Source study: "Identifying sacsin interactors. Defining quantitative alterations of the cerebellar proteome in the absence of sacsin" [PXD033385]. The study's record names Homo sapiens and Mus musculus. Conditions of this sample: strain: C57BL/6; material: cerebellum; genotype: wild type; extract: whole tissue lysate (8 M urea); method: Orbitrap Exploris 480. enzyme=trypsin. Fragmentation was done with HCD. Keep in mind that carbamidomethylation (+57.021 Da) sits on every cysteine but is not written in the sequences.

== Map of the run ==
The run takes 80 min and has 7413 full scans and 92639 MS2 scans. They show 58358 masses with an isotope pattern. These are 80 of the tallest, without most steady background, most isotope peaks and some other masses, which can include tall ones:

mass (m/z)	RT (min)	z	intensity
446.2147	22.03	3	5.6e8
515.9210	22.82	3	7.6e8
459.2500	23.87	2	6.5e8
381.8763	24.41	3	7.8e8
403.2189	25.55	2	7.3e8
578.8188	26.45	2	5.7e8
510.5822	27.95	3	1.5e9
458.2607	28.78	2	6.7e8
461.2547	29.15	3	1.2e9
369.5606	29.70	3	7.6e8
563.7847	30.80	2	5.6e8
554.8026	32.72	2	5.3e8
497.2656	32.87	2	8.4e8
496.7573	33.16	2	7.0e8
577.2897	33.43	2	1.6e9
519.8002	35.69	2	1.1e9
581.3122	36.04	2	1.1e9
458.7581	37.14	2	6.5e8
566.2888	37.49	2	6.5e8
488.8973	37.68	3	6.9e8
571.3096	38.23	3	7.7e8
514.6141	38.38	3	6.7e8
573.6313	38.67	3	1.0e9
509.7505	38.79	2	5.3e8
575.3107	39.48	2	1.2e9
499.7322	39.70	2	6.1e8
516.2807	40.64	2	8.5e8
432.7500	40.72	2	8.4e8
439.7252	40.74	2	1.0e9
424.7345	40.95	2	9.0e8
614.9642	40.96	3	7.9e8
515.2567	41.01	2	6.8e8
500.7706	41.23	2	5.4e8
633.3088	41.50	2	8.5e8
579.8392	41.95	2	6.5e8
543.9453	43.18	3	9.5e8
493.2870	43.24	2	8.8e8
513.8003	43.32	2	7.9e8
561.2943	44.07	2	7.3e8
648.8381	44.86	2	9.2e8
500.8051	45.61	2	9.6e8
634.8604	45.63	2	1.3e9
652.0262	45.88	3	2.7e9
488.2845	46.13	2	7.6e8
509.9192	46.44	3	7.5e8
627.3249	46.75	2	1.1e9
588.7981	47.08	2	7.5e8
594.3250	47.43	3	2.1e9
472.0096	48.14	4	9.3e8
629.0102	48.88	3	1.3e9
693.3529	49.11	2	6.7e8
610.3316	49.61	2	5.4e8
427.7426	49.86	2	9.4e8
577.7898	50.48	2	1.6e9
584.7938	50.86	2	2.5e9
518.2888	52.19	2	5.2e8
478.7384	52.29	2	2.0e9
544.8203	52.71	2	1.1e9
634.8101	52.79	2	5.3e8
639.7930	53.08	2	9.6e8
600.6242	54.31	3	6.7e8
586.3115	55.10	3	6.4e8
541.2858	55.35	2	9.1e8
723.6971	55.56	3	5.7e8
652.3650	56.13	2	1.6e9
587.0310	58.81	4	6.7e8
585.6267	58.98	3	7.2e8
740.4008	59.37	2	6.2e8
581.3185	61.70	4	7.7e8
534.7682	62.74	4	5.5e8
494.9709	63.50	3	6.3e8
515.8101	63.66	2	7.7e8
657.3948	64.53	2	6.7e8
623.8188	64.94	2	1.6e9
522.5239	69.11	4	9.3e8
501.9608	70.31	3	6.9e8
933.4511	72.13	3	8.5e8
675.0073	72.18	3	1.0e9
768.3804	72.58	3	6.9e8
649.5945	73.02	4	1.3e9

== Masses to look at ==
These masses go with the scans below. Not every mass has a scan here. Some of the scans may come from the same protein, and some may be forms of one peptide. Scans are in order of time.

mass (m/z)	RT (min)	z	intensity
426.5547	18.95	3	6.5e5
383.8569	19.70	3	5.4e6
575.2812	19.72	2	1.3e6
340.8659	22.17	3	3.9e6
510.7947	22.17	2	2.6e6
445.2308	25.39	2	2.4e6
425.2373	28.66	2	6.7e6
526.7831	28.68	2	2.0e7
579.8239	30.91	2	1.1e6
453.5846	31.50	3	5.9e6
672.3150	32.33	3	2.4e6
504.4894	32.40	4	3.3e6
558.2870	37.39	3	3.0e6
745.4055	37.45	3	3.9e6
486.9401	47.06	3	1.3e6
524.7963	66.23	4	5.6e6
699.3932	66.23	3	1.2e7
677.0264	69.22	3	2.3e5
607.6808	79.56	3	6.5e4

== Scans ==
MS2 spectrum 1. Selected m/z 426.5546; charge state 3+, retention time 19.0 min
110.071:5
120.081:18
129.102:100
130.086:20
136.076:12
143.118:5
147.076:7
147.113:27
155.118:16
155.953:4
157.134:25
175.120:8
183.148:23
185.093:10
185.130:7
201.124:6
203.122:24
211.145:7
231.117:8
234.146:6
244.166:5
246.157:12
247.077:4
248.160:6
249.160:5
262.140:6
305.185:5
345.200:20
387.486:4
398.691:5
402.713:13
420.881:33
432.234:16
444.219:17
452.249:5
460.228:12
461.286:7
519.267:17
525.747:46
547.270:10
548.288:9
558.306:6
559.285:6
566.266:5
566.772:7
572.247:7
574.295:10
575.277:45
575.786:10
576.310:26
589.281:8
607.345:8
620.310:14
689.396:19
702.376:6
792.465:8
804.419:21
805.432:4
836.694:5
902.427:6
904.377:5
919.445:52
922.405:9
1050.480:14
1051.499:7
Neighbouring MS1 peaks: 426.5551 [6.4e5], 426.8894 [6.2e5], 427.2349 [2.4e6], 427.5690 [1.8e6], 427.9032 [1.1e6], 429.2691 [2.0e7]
Annotated peaks:
mz,ion
147.11,y1 +K
234.15,y2 +S
305.19,y3 +A
461.29,y4 +R
576.31,y5 +D
689.40,y6 +L
345.20,y6 2+
804.42,y7 +D
402.71,y7 2+
919.45,y8 +D
460.23,y8 2+
1050.48,y9 +M
525.75,y9 2+
575.28,y10 2+ +V
566.27,b10 2+
129.10,y1-H2O
130.09,y1-NH3
558.31,y5-H2O
559.29,y5-NH3
902.43,y8-NH3
566.77,y10-NH3 2+
211.15,b2-NH3
572.25,b5-NH3
420.88,parent-NH3 3+
203.12,int(VM-CO)
231.12,int(VM)
247.08,int(MD)
Matches: {"KVMDDLDRASK": 0.99}

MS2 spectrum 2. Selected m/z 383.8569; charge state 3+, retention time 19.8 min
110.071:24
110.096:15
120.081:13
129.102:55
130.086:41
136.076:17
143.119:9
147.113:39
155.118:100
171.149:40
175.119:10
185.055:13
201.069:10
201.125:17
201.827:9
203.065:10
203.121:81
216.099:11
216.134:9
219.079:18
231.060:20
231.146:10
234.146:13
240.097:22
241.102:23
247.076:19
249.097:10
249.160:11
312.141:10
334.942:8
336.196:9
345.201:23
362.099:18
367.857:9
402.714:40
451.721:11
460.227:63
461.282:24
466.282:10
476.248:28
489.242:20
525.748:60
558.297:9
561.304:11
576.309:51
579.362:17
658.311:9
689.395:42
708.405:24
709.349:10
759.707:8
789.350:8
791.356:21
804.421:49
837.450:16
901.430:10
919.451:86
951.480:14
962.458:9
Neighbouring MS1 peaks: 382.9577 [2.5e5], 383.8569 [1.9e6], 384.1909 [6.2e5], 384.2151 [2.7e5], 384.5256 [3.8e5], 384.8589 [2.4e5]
Compared with scan 1, the neutral mass is about 128.09 Da lighter. Recurring here: scan 1's y5, y6, y6 2+, y7, y7 2+, y8, y8 2+ and y9 2+.
Annotated peaks:
mz,ion
147.11,y1 +K
234.15,y2 +S
461.28,y4 +RA
231.15,y4 2+
576.31,y5 +D
689.40,y6 +L
345.20,y6 2+
804.42,y7 +D
402.71,y7 2+
919.45,y8 +D
460.23,y8 2+
525.75,y9 2+ +M
129.10,y1-H2O
130.09,y1-NH3
216.13,y2-H2O
558.30,y5-H2O
336.20,y6-H2O 2+
901.43,y8-H2O
203.12,a2
203.07,int(DD-CO)
219.08,int(MD-CO)
231.06,int(DD)
247.08,int(MD)
362.10,int(MDD)
Matches: {"VMDDLDRASK": 0.99}

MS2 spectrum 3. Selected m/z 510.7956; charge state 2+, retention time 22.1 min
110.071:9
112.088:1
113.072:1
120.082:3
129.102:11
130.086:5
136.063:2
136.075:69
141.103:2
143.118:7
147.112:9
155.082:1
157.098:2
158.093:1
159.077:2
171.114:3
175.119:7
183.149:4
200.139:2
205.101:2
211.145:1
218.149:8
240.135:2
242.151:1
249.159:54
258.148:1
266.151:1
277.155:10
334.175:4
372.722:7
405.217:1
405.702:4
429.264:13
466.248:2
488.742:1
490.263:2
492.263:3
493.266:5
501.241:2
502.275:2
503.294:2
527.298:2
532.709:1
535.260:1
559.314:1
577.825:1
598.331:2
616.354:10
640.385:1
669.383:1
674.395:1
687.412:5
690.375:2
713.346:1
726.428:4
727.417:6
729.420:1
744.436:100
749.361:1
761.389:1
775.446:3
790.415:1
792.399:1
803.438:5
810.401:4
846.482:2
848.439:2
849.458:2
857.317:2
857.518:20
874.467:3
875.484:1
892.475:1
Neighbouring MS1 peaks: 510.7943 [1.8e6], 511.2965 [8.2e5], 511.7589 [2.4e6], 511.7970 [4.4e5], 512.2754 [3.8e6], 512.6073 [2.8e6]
Annotated peaks:
mz,ion
147.11,y1 +K
218.15,y2 +A
503.29,y4 +RE
687.41,y6 +AL
744.44,y7 +G
372.72,y7 2+
857.52,y8 +L
429.26,y8 2+
277.16,b2 +YL
334.18,b3 +G
405.22,b4 +A
674.40,b6 +LR
803.44,b7 +E
874.47,b8 +A
129.10,y1-H2O
130.09,y1-NH3
200.14,y2-H2O
726.43,y7-H2O
727.42,y7-NH3
249.16,a2
775.45,a7
846.48,a8
502.28,parent-NH3 2+
143.12,int(LG-CO)
171.11,int(LG)
242.15,int(LGA)
112.09,immonium R-NH3
136.08,immonium Y
Matches: {"YLGALREAK": 0.99}

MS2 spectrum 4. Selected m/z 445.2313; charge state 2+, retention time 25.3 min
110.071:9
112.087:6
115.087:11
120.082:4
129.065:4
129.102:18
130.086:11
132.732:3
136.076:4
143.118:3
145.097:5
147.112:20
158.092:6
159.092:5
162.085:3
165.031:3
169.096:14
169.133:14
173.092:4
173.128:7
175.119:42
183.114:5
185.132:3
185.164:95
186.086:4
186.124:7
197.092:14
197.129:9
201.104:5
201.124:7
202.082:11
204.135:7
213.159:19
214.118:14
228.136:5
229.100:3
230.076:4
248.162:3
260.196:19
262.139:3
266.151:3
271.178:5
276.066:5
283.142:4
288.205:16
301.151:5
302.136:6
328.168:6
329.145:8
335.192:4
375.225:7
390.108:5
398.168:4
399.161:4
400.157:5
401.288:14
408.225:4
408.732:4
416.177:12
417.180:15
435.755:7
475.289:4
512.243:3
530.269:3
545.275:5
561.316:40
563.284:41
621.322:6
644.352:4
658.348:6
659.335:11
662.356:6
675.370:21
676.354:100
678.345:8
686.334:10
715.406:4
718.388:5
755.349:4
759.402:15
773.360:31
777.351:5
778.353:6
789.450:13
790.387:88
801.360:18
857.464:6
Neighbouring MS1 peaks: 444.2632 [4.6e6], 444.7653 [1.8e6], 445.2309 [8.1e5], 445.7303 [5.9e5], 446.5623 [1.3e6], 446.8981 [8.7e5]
Annotated peaks:
mz,ion
175.12,y1 +R
288.21,y2 +L
401.29,y3 +I
561.32,y4 +C
790.39,y6 +ND
214.12,b2 +VN
329.15,b3 +D
158.09,y1-NH3
271.18,y2-NH3
773.36,y6-NH3
197.09,b2-NH3
186.12,a2
301.15,a3
390.11,int(NDC)
112.09,immonium R-NH3
Matches: {"VNDCILR": 0.99}

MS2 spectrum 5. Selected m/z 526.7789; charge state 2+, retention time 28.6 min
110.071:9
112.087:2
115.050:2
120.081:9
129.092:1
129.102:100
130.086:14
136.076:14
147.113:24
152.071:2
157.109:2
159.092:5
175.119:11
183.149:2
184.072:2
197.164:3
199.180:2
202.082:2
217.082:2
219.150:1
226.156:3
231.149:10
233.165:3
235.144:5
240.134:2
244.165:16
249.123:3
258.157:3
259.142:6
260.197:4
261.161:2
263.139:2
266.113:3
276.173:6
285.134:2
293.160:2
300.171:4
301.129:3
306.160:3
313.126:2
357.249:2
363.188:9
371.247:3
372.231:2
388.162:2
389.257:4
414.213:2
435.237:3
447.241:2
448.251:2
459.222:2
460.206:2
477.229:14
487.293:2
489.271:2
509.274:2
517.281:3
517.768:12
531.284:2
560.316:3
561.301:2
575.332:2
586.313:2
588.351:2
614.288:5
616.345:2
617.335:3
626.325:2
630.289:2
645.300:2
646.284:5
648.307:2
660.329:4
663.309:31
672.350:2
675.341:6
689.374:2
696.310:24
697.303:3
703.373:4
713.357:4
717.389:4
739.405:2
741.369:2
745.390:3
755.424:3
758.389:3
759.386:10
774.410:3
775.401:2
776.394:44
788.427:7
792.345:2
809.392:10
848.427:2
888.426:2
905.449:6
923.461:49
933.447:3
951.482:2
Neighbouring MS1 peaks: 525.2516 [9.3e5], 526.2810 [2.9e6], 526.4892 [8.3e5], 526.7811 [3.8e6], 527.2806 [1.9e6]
Annotated peaks:
mz,ion
147.11,y1 +K
363.19,y3 +SE
477.23,y4 +N
663.31,y5 +W
923.46,y7 +FI
276.17,b2 +KF
389.26,b3 +I
575.33,b4 +W
689.37,b5 +N
905.45,b7 +SE
129.10,y1-H2O
130.09,y1-NH3
459.22,y4-H2O
460.21,y4-NH3
645.30,y5-H2O
646.28,y5-NH3
258.16,b2-H2O
259.14,b2-NH3
371.25,b3-H2O
372.23,b3-NH3
672.35,b5-NH3
758.39,b6-H2O
759.39,b6-NH3
888.43,b7-NH3
517.28,parent-H2O 2+
517.77,parent-NH3 2+
184.07,int(NS-H2O)
202.08,int(NS)
217.08,int(SE)
233.17,int(FI-CO)
261.16,int(FI)
300.17,int(IW)
301.13,int(WN)
388.16,int(WNS)
414.21,int(IWN)
447.24,int(FIW)
120.08,immonium F
159.09,immonium W
Matches: {"KFIWNSEK selected as M+1": 0.90}

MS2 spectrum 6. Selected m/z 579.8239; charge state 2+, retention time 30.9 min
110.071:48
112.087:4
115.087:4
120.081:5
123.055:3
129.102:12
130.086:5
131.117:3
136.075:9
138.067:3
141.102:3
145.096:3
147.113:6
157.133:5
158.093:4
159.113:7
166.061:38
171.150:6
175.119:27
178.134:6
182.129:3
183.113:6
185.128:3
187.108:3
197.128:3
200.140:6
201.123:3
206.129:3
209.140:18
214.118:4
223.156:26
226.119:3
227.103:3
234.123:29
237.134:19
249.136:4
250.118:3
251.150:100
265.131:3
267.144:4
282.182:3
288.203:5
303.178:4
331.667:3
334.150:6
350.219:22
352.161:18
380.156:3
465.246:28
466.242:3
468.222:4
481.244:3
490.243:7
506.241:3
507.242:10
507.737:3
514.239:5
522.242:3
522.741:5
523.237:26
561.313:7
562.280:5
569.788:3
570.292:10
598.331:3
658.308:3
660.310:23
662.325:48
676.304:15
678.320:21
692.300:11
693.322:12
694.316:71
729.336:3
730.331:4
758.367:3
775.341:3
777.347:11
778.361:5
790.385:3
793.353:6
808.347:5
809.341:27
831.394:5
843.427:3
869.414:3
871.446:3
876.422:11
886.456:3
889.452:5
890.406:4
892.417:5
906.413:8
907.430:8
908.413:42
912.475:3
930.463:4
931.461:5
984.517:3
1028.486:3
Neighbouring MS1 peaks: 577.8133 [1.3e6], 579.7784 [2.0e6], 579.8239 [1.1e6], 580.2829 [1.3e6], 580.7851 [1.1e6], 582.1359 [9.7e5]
Compared with scan 4, the neutral mass is about 269.19 Da heavier. The peaks in common include scan 4's y1, y2, y4 and y6. Moved by the same mass: scan 4's b3 to 598.33 (b5 here).
Annotated peaks:
mz,ion
175.12,y1 +R
288.20,y2 +L
561.31,y4 +CI
790.39,y6 +ND
889.45,y7 +V
598.33,b5
758.37,b6 +C
871.45,b7 +I
984.52,b8 +L
158.09,y1-NH3
112.09,immonium R-NH3
Matches: {"LRVNDCILR": 0.90}

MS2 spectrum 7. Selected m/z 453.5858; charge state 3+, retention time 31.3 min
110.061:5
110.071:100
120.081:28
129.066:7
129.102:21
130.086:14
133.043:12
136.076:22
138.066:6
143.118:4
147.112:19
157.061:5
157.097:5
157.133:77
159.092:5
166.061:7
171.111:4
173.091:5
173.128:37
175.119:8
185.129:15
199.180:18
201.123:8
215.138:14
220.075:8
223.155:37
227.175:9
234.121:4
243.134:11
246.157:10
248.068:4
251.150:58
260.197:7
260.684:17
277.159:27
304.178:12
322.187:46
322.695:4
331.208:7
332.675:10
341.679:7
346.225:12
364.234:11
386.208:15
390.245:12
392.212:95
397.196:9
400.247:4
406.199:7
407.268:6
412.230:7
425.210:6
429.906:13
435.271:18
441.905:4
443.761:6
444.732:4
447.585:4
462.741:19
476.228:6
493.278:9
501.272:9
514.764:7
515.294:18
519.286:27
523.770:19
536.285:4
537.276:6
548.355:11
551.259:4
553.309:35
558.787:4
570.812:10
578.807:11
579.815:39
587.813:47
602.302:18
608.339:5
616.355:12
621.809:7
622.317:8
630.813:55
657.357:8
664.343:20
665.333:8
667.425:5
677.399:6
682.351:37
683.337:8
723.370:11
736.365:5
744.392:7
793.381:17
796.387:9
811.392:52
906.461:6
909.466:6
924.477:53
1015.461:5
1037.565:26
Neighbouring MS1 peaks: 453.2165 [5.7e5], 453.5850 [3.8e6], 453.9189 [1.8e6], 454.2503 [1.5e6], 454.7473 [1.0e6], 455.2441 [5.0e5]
Annotated peaks:
mz,ion
147.11,y1 +K
390.25,y3 +RS
553.31,y4 +Y
277.16,y4 2+
682.35,y5 +E
341.68,y5 2+
811.39,y6 +E
406.20,y6 2+
924.48,y7 +L
462.74,y7 2+
1037.57,y8 +L
519.29,y8 2+
587.81,y9 2+ +H
392.21,y9 3+
429.91,y10 3+ +L
185.13,b2 +AL
322.19,b3 +H
435.27,b4 +L
548.36,b5 +L
677.40,b6 +E
129.10,y1-H2O
130.09,y1-NH3
536.29,y4-NH3
664.34,y5-H2O
665.33,y5-NH3
332.68,y5-H2O 2+
793.38,y6-H2O
397.20,y6-H2O 2+
906.46,y7-H2O
578.81,y9-H2O 2+
304.18,b3-H2O
157.13,a2
447.59,parent-H2O 3+
199.18,int(LL-CO)
215.14,int(LE-CO)
223.16,int(LH-CO)
227.18,int(LL)
243.13,int(LE)
251.15,int(LH)
364.23,int(LHL)
493.28,int(HLLE)
110.07,immonium H
136.08,immonium Y
Matches: {"ALHLLEEYRSK": 0.99}

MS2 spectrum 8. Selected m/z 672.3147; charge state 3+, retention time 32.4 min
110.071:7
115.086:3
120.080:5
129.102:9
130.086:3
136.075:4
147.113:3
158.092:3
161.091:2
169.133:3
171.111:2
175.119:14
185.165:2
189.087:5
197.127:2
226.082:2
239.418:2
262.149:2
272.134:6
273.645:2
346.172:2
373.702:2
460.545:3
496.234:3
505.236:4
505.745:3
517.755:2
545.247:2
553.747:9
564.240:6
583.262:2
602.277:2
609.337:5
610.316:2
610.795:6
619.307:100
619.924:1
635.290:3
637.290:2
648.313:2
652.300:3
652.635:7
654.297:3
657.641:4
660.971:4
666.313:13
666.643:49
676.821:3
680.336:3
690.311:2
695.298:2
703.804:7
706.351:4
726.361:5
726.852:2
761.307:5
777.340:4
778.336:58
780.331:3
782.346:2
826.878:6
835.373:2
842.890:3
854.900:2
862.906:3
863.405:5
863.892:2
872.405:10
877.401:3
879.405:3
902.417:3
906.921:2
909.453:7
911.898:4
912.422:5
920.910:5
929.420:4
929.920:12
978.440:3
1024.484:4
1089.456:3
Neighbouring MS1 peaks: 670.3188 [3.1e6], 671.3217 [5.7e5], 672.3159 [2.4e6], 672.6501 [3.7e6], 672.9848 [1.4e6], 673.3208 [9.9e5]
Annotated peaks:
mz,ion
175.12,y1 +R
262.15,y2 +S
609.34,y5 +FVT
373.70,y6 2+ +H
909.45,y7 +Y
1024.48,y8 +D
619.31,y10 2+ +GR
676.82,y11 2+ +D
726.36,y12 2+ +V
872.41,y14 2+ +YE
929.92,y15 2+ +D
272.13,b2 +RD
564.24,b4 +YE
778.34,b6 +VD
496.23,b8 2+ +GR
553.75,b9 2+ +D
635.29,b10 2+ +Y
703.80,b11 2+ +H
777.34,b12 2+ +F
826.88,b13 2+ +V
877.40,b14 2+ +T
920.91,b15 2+ +S
158.09,y1-NH3
346.17,y3-NH3
610.80,y10-NH3 2+
863.41,y14-H2O 2+
863.89,y14-NH3 2+
761.31,b6-NH3
1089.46,b9-NH3
695.30,b11-NH3 2+
911.90,b15-H2O 2+
666.31,parent-H2O 3+
666.64,parent-NH3 3+
161.09,int(TS-CO)
189.09,int(TS)
110.07,immonium H
120.08,immonium F
136.08,immonium Y
Matches: {"RDYEVDGRDYHFVTSR": 0.99}

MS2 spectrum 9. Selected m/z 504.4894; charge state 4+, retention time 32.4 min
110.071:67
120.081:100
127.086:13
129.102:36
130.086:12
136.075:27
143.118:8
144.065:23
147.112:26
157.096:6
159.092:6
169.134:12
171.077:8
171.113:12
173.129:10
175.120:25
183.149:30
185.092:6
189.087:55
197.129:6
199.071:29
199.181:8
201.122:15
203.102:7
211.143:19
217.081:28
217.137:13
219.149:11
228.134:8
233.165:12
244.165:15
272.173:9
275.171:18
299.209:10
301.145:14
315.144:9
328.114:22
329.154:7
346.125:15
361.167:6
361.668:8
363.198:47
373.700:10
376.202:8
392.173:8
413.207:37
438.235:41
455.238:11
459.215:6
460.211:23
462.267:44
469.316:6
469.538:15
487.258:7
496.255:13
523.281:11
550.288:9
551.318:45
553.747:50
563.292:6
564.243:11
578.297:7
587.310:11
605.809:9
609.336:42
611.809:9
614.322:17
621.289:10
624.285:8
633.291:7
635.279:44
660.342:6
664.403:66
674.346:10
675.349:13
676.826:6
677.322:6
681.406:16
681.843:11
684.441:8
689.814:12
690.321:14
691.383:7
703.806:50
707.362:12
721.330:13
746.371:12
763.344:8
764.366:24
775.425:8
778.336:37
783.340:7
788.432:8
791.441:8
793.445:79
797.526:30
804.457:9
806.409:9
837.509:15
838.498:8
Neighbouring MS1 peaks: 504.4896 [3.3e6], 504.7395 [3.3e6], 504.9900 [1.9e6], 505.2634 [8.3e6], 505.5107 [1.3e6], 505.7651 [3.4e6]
Same neutral mass as scan 8, at another charge and at about the same time. The peaks in common include scan 8's b6, b9 2+, b10 2+, b11 2+, y1, y5, y6 2+ and y11 2+.
Annotated peaks:
mz,ion
175.12,y1 +R
363.20,y3 +TS
462.27,y4 +V
609.34,y5 +F
373.70,y6 2+ +H
455.24,y7 2+ +Y
413.21,y10 3+ +GRD
676.83,y11 2+ +D
564.24,b4
778.34,b6 +VD
553.75,b9 2+ +GRD
635.28,b10 2+ +Y
703.81,b11 2+ +H
469.54,b11 3+
110.07,immonium H
120.08,immonium F
136.08,immonium Y
677.32,y11 2+ M+1
Matches: {"RDYEVDGRDYHFVTSR": 0.99}

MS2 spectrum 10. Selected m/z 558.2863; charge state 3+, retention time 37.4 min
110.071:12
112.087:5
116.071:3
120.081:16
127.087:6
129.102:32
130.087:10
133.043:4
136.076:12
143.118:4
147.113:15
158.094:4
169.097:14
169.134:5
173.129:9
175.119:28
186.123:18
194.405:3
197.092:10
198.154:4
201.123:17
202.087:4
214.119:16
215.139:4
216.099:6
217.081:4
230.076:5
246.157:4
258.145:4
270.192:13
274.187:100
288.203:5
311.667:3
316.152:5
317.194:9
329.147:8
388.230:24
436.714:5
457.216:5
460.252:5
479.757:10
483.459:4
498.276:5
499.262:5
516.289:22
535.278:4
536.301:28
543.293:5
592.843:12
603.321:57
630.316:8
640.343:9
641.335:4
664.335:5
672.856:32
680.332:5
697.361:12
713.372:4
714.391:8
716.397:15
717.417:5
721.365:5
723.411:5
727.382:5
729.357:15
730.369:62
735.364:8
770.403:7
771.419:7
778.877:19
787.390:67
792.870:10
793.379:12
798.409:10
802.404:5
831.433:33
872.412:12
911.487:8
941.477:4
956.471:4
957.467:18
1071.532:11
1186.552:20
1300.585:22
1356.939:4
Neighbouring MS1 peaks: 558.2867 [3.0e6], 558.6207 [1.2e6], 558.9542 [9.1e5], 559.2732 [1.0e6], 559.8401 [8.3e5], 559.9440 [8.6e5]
Against scan 4, the neutral mass is about 783.39 Da heavier. Shared peaks include scan 4's b2, b3 and y1.
Annotated peaks:
mz,ion
175.12,y1 +R
274.19,y2 +V
460.25,y4 +AD
802.40,y7 +VNE
479.76,y8 2+ +R
536.30,y9 2+ +L
592.84,y10 2+ +I
672.86,y11 2+ +C
730.37,y12 2+ +D
787.39,y13 2+ +N
214.12,b2 +VN
329.15,b3 +D
158.09,y1-NH3
941.48,y8-NH3
664.34,y11-NH3 2+
721.37,y12-H2O 2+
778.88,y13-NH3 2+
197.09,b2-NH3
186.12,a2
230.08,int(ND)
270.19,int(LR)
499.26,int(RVNE)
112.09,immonium R-NH3
133.04,immonium C(cam)
Matches: {"VNDCILRVNEADVR": 0.99}

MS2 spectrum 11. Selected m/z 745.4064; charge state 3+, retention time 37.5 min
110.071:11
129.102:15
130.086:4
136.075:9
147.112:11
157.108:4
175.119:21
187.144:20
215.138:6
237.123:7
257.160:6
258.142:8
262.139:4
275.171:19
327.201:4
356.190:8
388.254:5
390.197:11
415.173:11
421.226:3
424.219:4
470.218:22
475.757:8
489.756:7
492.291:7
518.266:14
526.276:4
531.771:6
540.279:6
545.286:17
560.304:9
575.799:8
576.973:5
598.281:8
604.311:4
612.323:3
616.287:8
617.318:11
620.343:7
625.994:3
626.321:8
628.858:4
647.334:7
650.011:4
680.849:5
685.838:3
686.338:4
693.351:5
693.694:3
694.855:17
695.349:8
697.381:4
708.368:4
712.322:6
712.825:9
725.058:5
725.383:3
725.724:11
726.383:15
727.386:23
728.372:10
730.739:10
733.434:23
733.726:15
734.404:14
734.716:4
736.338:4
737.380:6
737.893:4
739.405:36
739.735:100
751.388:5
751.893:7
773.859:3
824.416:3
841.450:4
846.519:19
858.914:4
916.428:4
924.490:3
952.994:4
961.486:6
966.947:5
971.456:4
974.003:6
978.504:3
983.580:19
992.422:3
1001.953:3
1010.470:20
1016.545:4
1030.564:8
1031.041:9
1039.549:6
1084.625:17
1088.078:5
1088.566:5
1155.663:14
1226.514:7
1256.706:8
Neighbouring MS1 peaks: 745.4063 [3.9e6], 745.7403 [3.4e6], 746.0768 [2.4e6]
Annotated peaks:
mz,ion
175.12,y1 +R
620.34,y5
733.43,y6 +L
846.52,y7 +I
983.58,y8 +H
492.29,y8 2+
1084.63,y9 +T
1155.66,y10 +A
1256.71,y11 +T
628.86,y11 2+
697.38,y12 2+ +H
1039.55,y18 2+
157.11,b2 2+ +RR
841.45,b7
421.23,b7 2+
978.50,b8 +H
489.76,b8 2+
540.28,b9 2+ +T
575.80,b10 2+ +A
626.32,b11 2+ +T
694.86,b12 2+ +H
751.39,b13 2+ +I
974.00,b17 2+
952.99,y17-NH3 2+
1031.04,y18-NH3 2+
824.42,b7-NH3
961.49,b8-NH3
531.77,b9-NH3 2+
617.32,b11-H2O 2+
685.84,b12-H2O 2+
686.34,b12-NH3 2+
739.41,parent-H2O 3+
739.74,parent-NH3 3+
110.07,immonium H
751.89,b13 2+ M+1
Matches: {"RRPVMSNHTATHILNFALR": 0.99}

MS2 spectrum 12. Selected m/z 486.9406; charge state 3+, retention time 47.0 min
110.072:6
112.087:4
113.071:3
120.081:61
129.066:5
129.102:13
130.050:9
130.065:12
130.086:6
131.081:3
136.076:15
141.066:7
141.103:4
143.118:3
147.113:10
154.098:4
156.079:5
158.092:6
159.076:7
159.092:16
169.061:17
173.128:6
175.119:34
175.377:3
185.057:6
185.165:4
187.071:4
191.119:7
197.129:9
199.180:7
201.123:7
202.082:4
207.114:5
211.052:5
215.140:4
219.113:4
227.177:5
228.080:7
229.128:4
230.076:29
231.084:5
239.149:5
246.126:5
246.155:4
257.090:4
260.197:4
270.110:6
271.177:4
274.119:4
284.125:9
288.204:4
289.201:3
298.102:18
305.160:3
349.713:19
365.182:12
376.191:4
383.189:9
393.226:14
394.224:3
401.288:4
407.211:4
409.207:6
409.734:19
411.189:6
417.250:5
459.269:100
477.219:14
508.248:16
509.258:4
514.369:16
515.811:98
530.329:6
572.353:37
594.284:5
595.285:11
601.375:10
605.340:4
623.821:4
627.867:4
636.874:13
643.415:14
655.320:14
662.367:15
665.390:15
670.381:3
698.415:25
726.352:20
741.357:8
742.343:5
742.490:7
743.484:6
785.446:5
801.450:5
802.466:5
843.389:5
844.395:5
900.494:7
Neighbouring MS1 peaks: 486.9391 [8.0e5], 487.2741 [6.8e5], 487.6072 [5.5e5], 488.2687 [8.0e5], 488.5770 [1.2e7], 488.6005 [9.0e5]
Annotated peaks:
mz,ion
175.12,y1 +R
605.34,y5
662.37,y6 +G
409.73,y7 2+ +R
459.27,y8 2+ +V
515.81,y9 2+ +L
572.35,y10 2+ +L
636.87,y11 2+ +E
665.39,y12 2+ +G
187.07,b2 +EG
158.09,y1-NH3
305.16,y2-NH3
627.87,y11-H2O 2+
169.06,b2-H2O
298.10,b3-H2O
411.19,b4-H2O
159.08,a2
199.18,int(LL-CO)
227.18,int(LL)
112.09,immonium R-NH3
120.08,immonium F
Matches: {"EGELLVRGPSVFR": 0.99}

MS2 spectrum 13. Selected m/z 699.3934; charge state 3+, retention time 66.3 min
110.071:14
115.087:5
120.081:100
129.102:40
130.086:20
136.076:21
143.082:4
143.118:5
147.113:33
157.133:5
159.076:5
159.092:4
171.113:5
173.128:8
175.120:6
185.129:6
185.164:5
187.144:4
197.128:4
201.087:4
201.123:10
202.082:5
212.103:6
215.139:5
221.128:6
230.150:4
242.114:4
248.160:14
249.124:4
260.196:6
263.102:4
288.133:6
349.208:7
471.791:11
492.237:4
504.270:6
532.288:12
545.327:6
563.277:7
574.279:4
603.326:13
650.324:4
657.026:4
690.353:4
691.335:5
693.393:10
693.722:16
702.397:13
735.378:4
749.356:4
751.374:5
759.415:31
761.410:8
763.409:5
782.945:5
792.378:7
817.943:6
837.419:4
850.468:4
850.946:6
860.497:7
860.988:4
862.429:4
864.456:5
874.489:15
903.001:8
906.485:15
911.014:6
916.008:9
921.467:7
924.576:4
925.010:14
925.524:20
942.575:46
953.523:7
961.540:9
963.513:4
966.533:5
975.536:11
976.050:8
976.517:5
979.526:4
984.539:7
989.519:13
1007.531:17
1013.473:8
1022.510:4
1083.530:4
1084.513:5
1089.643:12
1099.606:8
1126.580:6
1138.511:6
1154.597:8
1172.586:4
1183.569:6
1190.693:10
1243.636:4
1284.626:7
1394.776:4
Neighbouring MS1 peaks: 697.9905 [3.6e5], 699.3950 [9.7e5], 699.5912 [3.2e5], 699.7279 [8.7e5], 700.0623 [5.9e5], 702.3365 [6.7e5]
Annotated peaks:
mz,ion
147.11,y1 +K
248.16,y2 +T
349.21,y3 +T
942.58,y8
471.79,y8 2+
1089.64,y9 +F
545.33,y9 2+
1190.69,y10 +T
1394.78,y12 +GF
782.95,y14 2+ +AV
532.29,b4
603.33,b5 +A
702.40,b6 +V
759.42,b7 +G
906.49,b8 +F
1007.53,b9 +T
504.27,b9 2+
1154.60,b10 +F
761.41,b13 2+ +PNR
817.94,b14 2+ +L
874.49,b15 2+ +L
925.01,b16 2+ +T
975.54,b17 2+ +T
129.10,y1-H2O
130.09,y1-NH3
230.15,y2-H2O
961.54,y17-H2O 2+
989.52,b9-H2O
916.01,b16-H2O 2+
966.53,b17-H2O 2+
693.39,parent-H2O 3+
693.72,parent-NH3 3+
143.12,int(AV-CO)
171.11,int(AV)
187.14,int(LT-CO)
197.13,int(LT-H2O)
212.10,int(PN)
215.14,int(LT)
221.13,int(FT-CO)
249.12,int(FT)
263.10,int(FD)
120.08,immonium F
Matches: {"RIFDAVGFTFPNRLLTTK": 0.99}

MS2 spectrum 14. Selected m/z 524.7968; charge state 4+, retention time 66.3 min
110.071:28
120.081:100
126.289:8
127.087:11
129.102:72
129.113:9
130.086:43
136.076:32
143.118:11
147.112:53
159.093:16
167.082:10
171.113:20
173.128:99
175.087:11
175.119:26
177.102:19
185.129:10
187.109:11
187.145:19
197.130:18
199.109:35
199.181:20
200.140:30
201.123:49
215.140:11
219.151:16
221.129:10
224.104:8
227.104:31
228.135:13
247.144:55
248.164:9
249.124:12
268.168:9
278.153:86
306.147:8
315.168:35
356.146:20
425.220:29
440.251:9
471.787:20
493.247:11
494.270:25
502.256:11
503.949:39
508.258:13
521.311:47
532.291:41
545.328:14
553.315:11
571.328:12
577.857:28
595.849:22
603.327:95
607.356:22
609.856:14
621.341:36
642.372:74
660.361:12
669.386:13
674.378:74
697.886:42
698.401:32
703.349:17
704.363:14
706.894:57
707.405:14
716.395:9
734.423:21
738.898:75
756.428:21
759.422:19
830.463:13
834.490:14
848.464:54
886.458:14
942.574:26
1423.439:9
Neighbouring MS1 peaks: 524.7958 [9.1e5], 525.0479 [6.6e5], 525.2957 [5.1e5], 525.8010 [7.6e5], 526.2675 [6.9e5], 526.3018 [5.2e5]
Same neutral mass as scan 13, at another charge and at about the same time. Shared peaks include that scan's b4, b5, b7, y1, y2, y8, y8 2+ and y9 2+.
Annotated peaks:
mz,ion
147.11,y1 +K
248.16,y2 +T
942.57,y8
471.79,y8 2+
545.33,y9 2+ +F
595.85,y10 2+ +T
669.39,y11 2+ +F
697.89,y12 2+ +G
532.29,b4
603.33,b5 +A
759.42,b7 +VG
129.10,y1-H2O
130.09,y1-NH3
127.09,b2-NH3 2+
129.11,a1
228.14,int(AVG)
306.15,int(GFT)
493.25,int(FTFP)
120.08,immonium F
Matches: {"RIFDAVGFTFPNRLLTTK": 0.99}

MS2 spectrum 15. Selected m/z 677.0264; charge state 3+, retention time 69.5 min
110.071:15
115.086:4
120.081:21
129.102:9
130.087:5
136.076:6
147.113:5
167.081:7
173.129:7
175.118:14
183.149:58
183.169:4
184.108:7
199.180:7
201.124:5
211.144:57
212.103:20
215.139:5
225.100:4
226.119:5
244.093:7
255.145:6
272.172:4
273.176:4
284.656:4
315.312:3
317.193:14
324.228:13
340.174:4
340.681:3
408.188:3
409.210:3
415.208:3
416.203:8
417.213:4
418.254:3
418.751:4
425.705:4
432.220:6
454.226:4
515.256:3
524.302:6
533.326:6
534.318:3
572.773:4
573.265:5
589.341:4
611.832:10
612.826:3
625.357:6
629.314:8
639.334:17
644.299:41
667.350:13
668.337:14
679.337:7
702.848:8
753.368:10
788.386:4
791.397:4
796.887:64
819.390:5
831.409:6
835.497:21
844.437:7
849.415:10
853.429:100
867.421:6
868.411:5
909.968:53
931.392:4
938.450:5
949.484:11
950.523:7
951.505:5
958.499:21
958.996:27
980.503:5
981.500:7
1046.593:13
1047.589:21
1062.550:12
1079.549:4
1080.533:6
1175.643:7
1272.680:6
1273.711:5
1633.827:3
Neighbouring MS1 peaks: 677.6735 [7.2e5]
Annotated peaks:
mz,ion
175.12,y1 +R
317.19,y3 +AA
432.22,y4 +D
644.30,y6 +PD
572.77,y11 2+
629.31,y12 2+ +L
702.85,y13 2+ +F
753.37,y14 2+ +T
796.89,y15 2+ +S
853.43,y16 2+ +L
909.97,y17 2+ +I
958.50,y18 2+ +P
639.33,y18 3+
211.14,b2 +IP
324.23,b3 +I
949.48,y18-H2O 2+
183.15,a2
173.13,int(LS-CO)
201.12,int(LS)
215.14,int(LT)
120.08,immonium F
959.00,y18 2+ M+1
Matches: {"IPILSTFLTARGDPDDAAR": 0.99}
Probable second peptide in the scan: TPAPSPQTSLPNPITYLTK, 3+, precursor 676.03. Ions: y1 147.11, b5 454.23, y5 625.36, b7 679.34, y7 835.50, b9 867.42, b10 980.50, y9 1046.59

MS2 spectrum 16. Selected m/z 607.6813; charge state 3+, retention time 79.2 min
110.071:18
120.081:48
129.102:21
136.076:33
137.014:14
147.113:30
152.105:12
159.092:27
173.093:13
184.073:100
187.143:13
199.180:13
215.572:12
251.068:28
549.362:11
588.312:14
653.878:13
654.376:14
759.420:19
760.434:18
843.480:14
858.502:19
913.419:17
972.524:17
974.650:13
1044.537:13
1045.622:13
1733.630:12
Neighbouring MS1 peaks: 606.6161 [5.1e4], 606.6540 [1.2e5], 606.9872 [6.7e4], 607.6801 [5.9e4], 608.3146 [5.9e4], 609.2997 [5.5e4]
Annotated peaks: no ion series assigned
Matches: unassigned

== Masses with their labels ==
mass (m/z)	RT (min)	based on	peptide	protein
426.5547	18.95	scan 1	KVMDDLDRASK	Aars1
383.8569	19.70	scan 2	VMDDLDRASK	Aars1
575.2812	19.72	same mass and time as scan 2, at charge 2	VMDDLDRASK	Aars1
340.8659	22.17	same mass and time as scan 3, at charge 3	YLGALREAK	Ncdn
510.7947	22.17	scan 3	YLGALREAK	Ncdn
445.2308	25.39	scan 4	VNDCILR	Dlg1 (or a close relative)
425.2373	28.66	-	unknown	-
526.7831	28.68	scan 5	KFIWNSEK selected as M+1	Atp1b1
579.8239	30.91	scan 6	LRVNDCILR	Dlg1 (or a close relative)
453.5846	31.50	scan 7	ALHLLEEYRSK	Dlg1
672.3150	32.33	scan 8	RDYEVDGRDYHFVTSR	Dlg1
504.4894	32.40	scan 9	RDYEVDGRDYHFVTSR	Dlg1
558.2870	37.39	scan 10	VNDCILRVNEADVR	Dlg1
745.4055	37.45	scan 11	RRPVMSNHTATHILNFALR	Aars1
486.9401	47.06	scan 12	EGELLVRGPSVFR	Acsf3
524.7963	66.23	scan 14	RIFDAVGFTFPNRLLTTK	Ncdn
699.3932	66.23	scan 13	RIFDAVGFTFPNRLLTTK	Ncdn
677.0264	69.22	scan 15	IPILSTFLTARGDPDDAAR	Ncdn
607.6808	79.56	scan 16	unknown	-

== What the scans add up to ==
- Scans 1, 2 and 11: 3 peptides of Alanine--tRNA ligase, cytoplasmic (Aars1, Q8BGQ7). These scans cover residues 598-616 and 824-834 of its 968 residues.
- Scans 3, 13, 14 and 15: 3 peptides of Neurochondrin (Ncdn, Q9Z0E0). These scans cover residues 39-47, 75-92 and 130-148 of its 729 residues.
- Scans 4, 6, 7, 8, 9 and 10: 5 peptides of Disks large homolog 1 (Dlg1, Q811D0). These scans cover residues 11-21, 270-285 and 752-767 of its 905 residues. 2 of the peptides could also come from a close relative.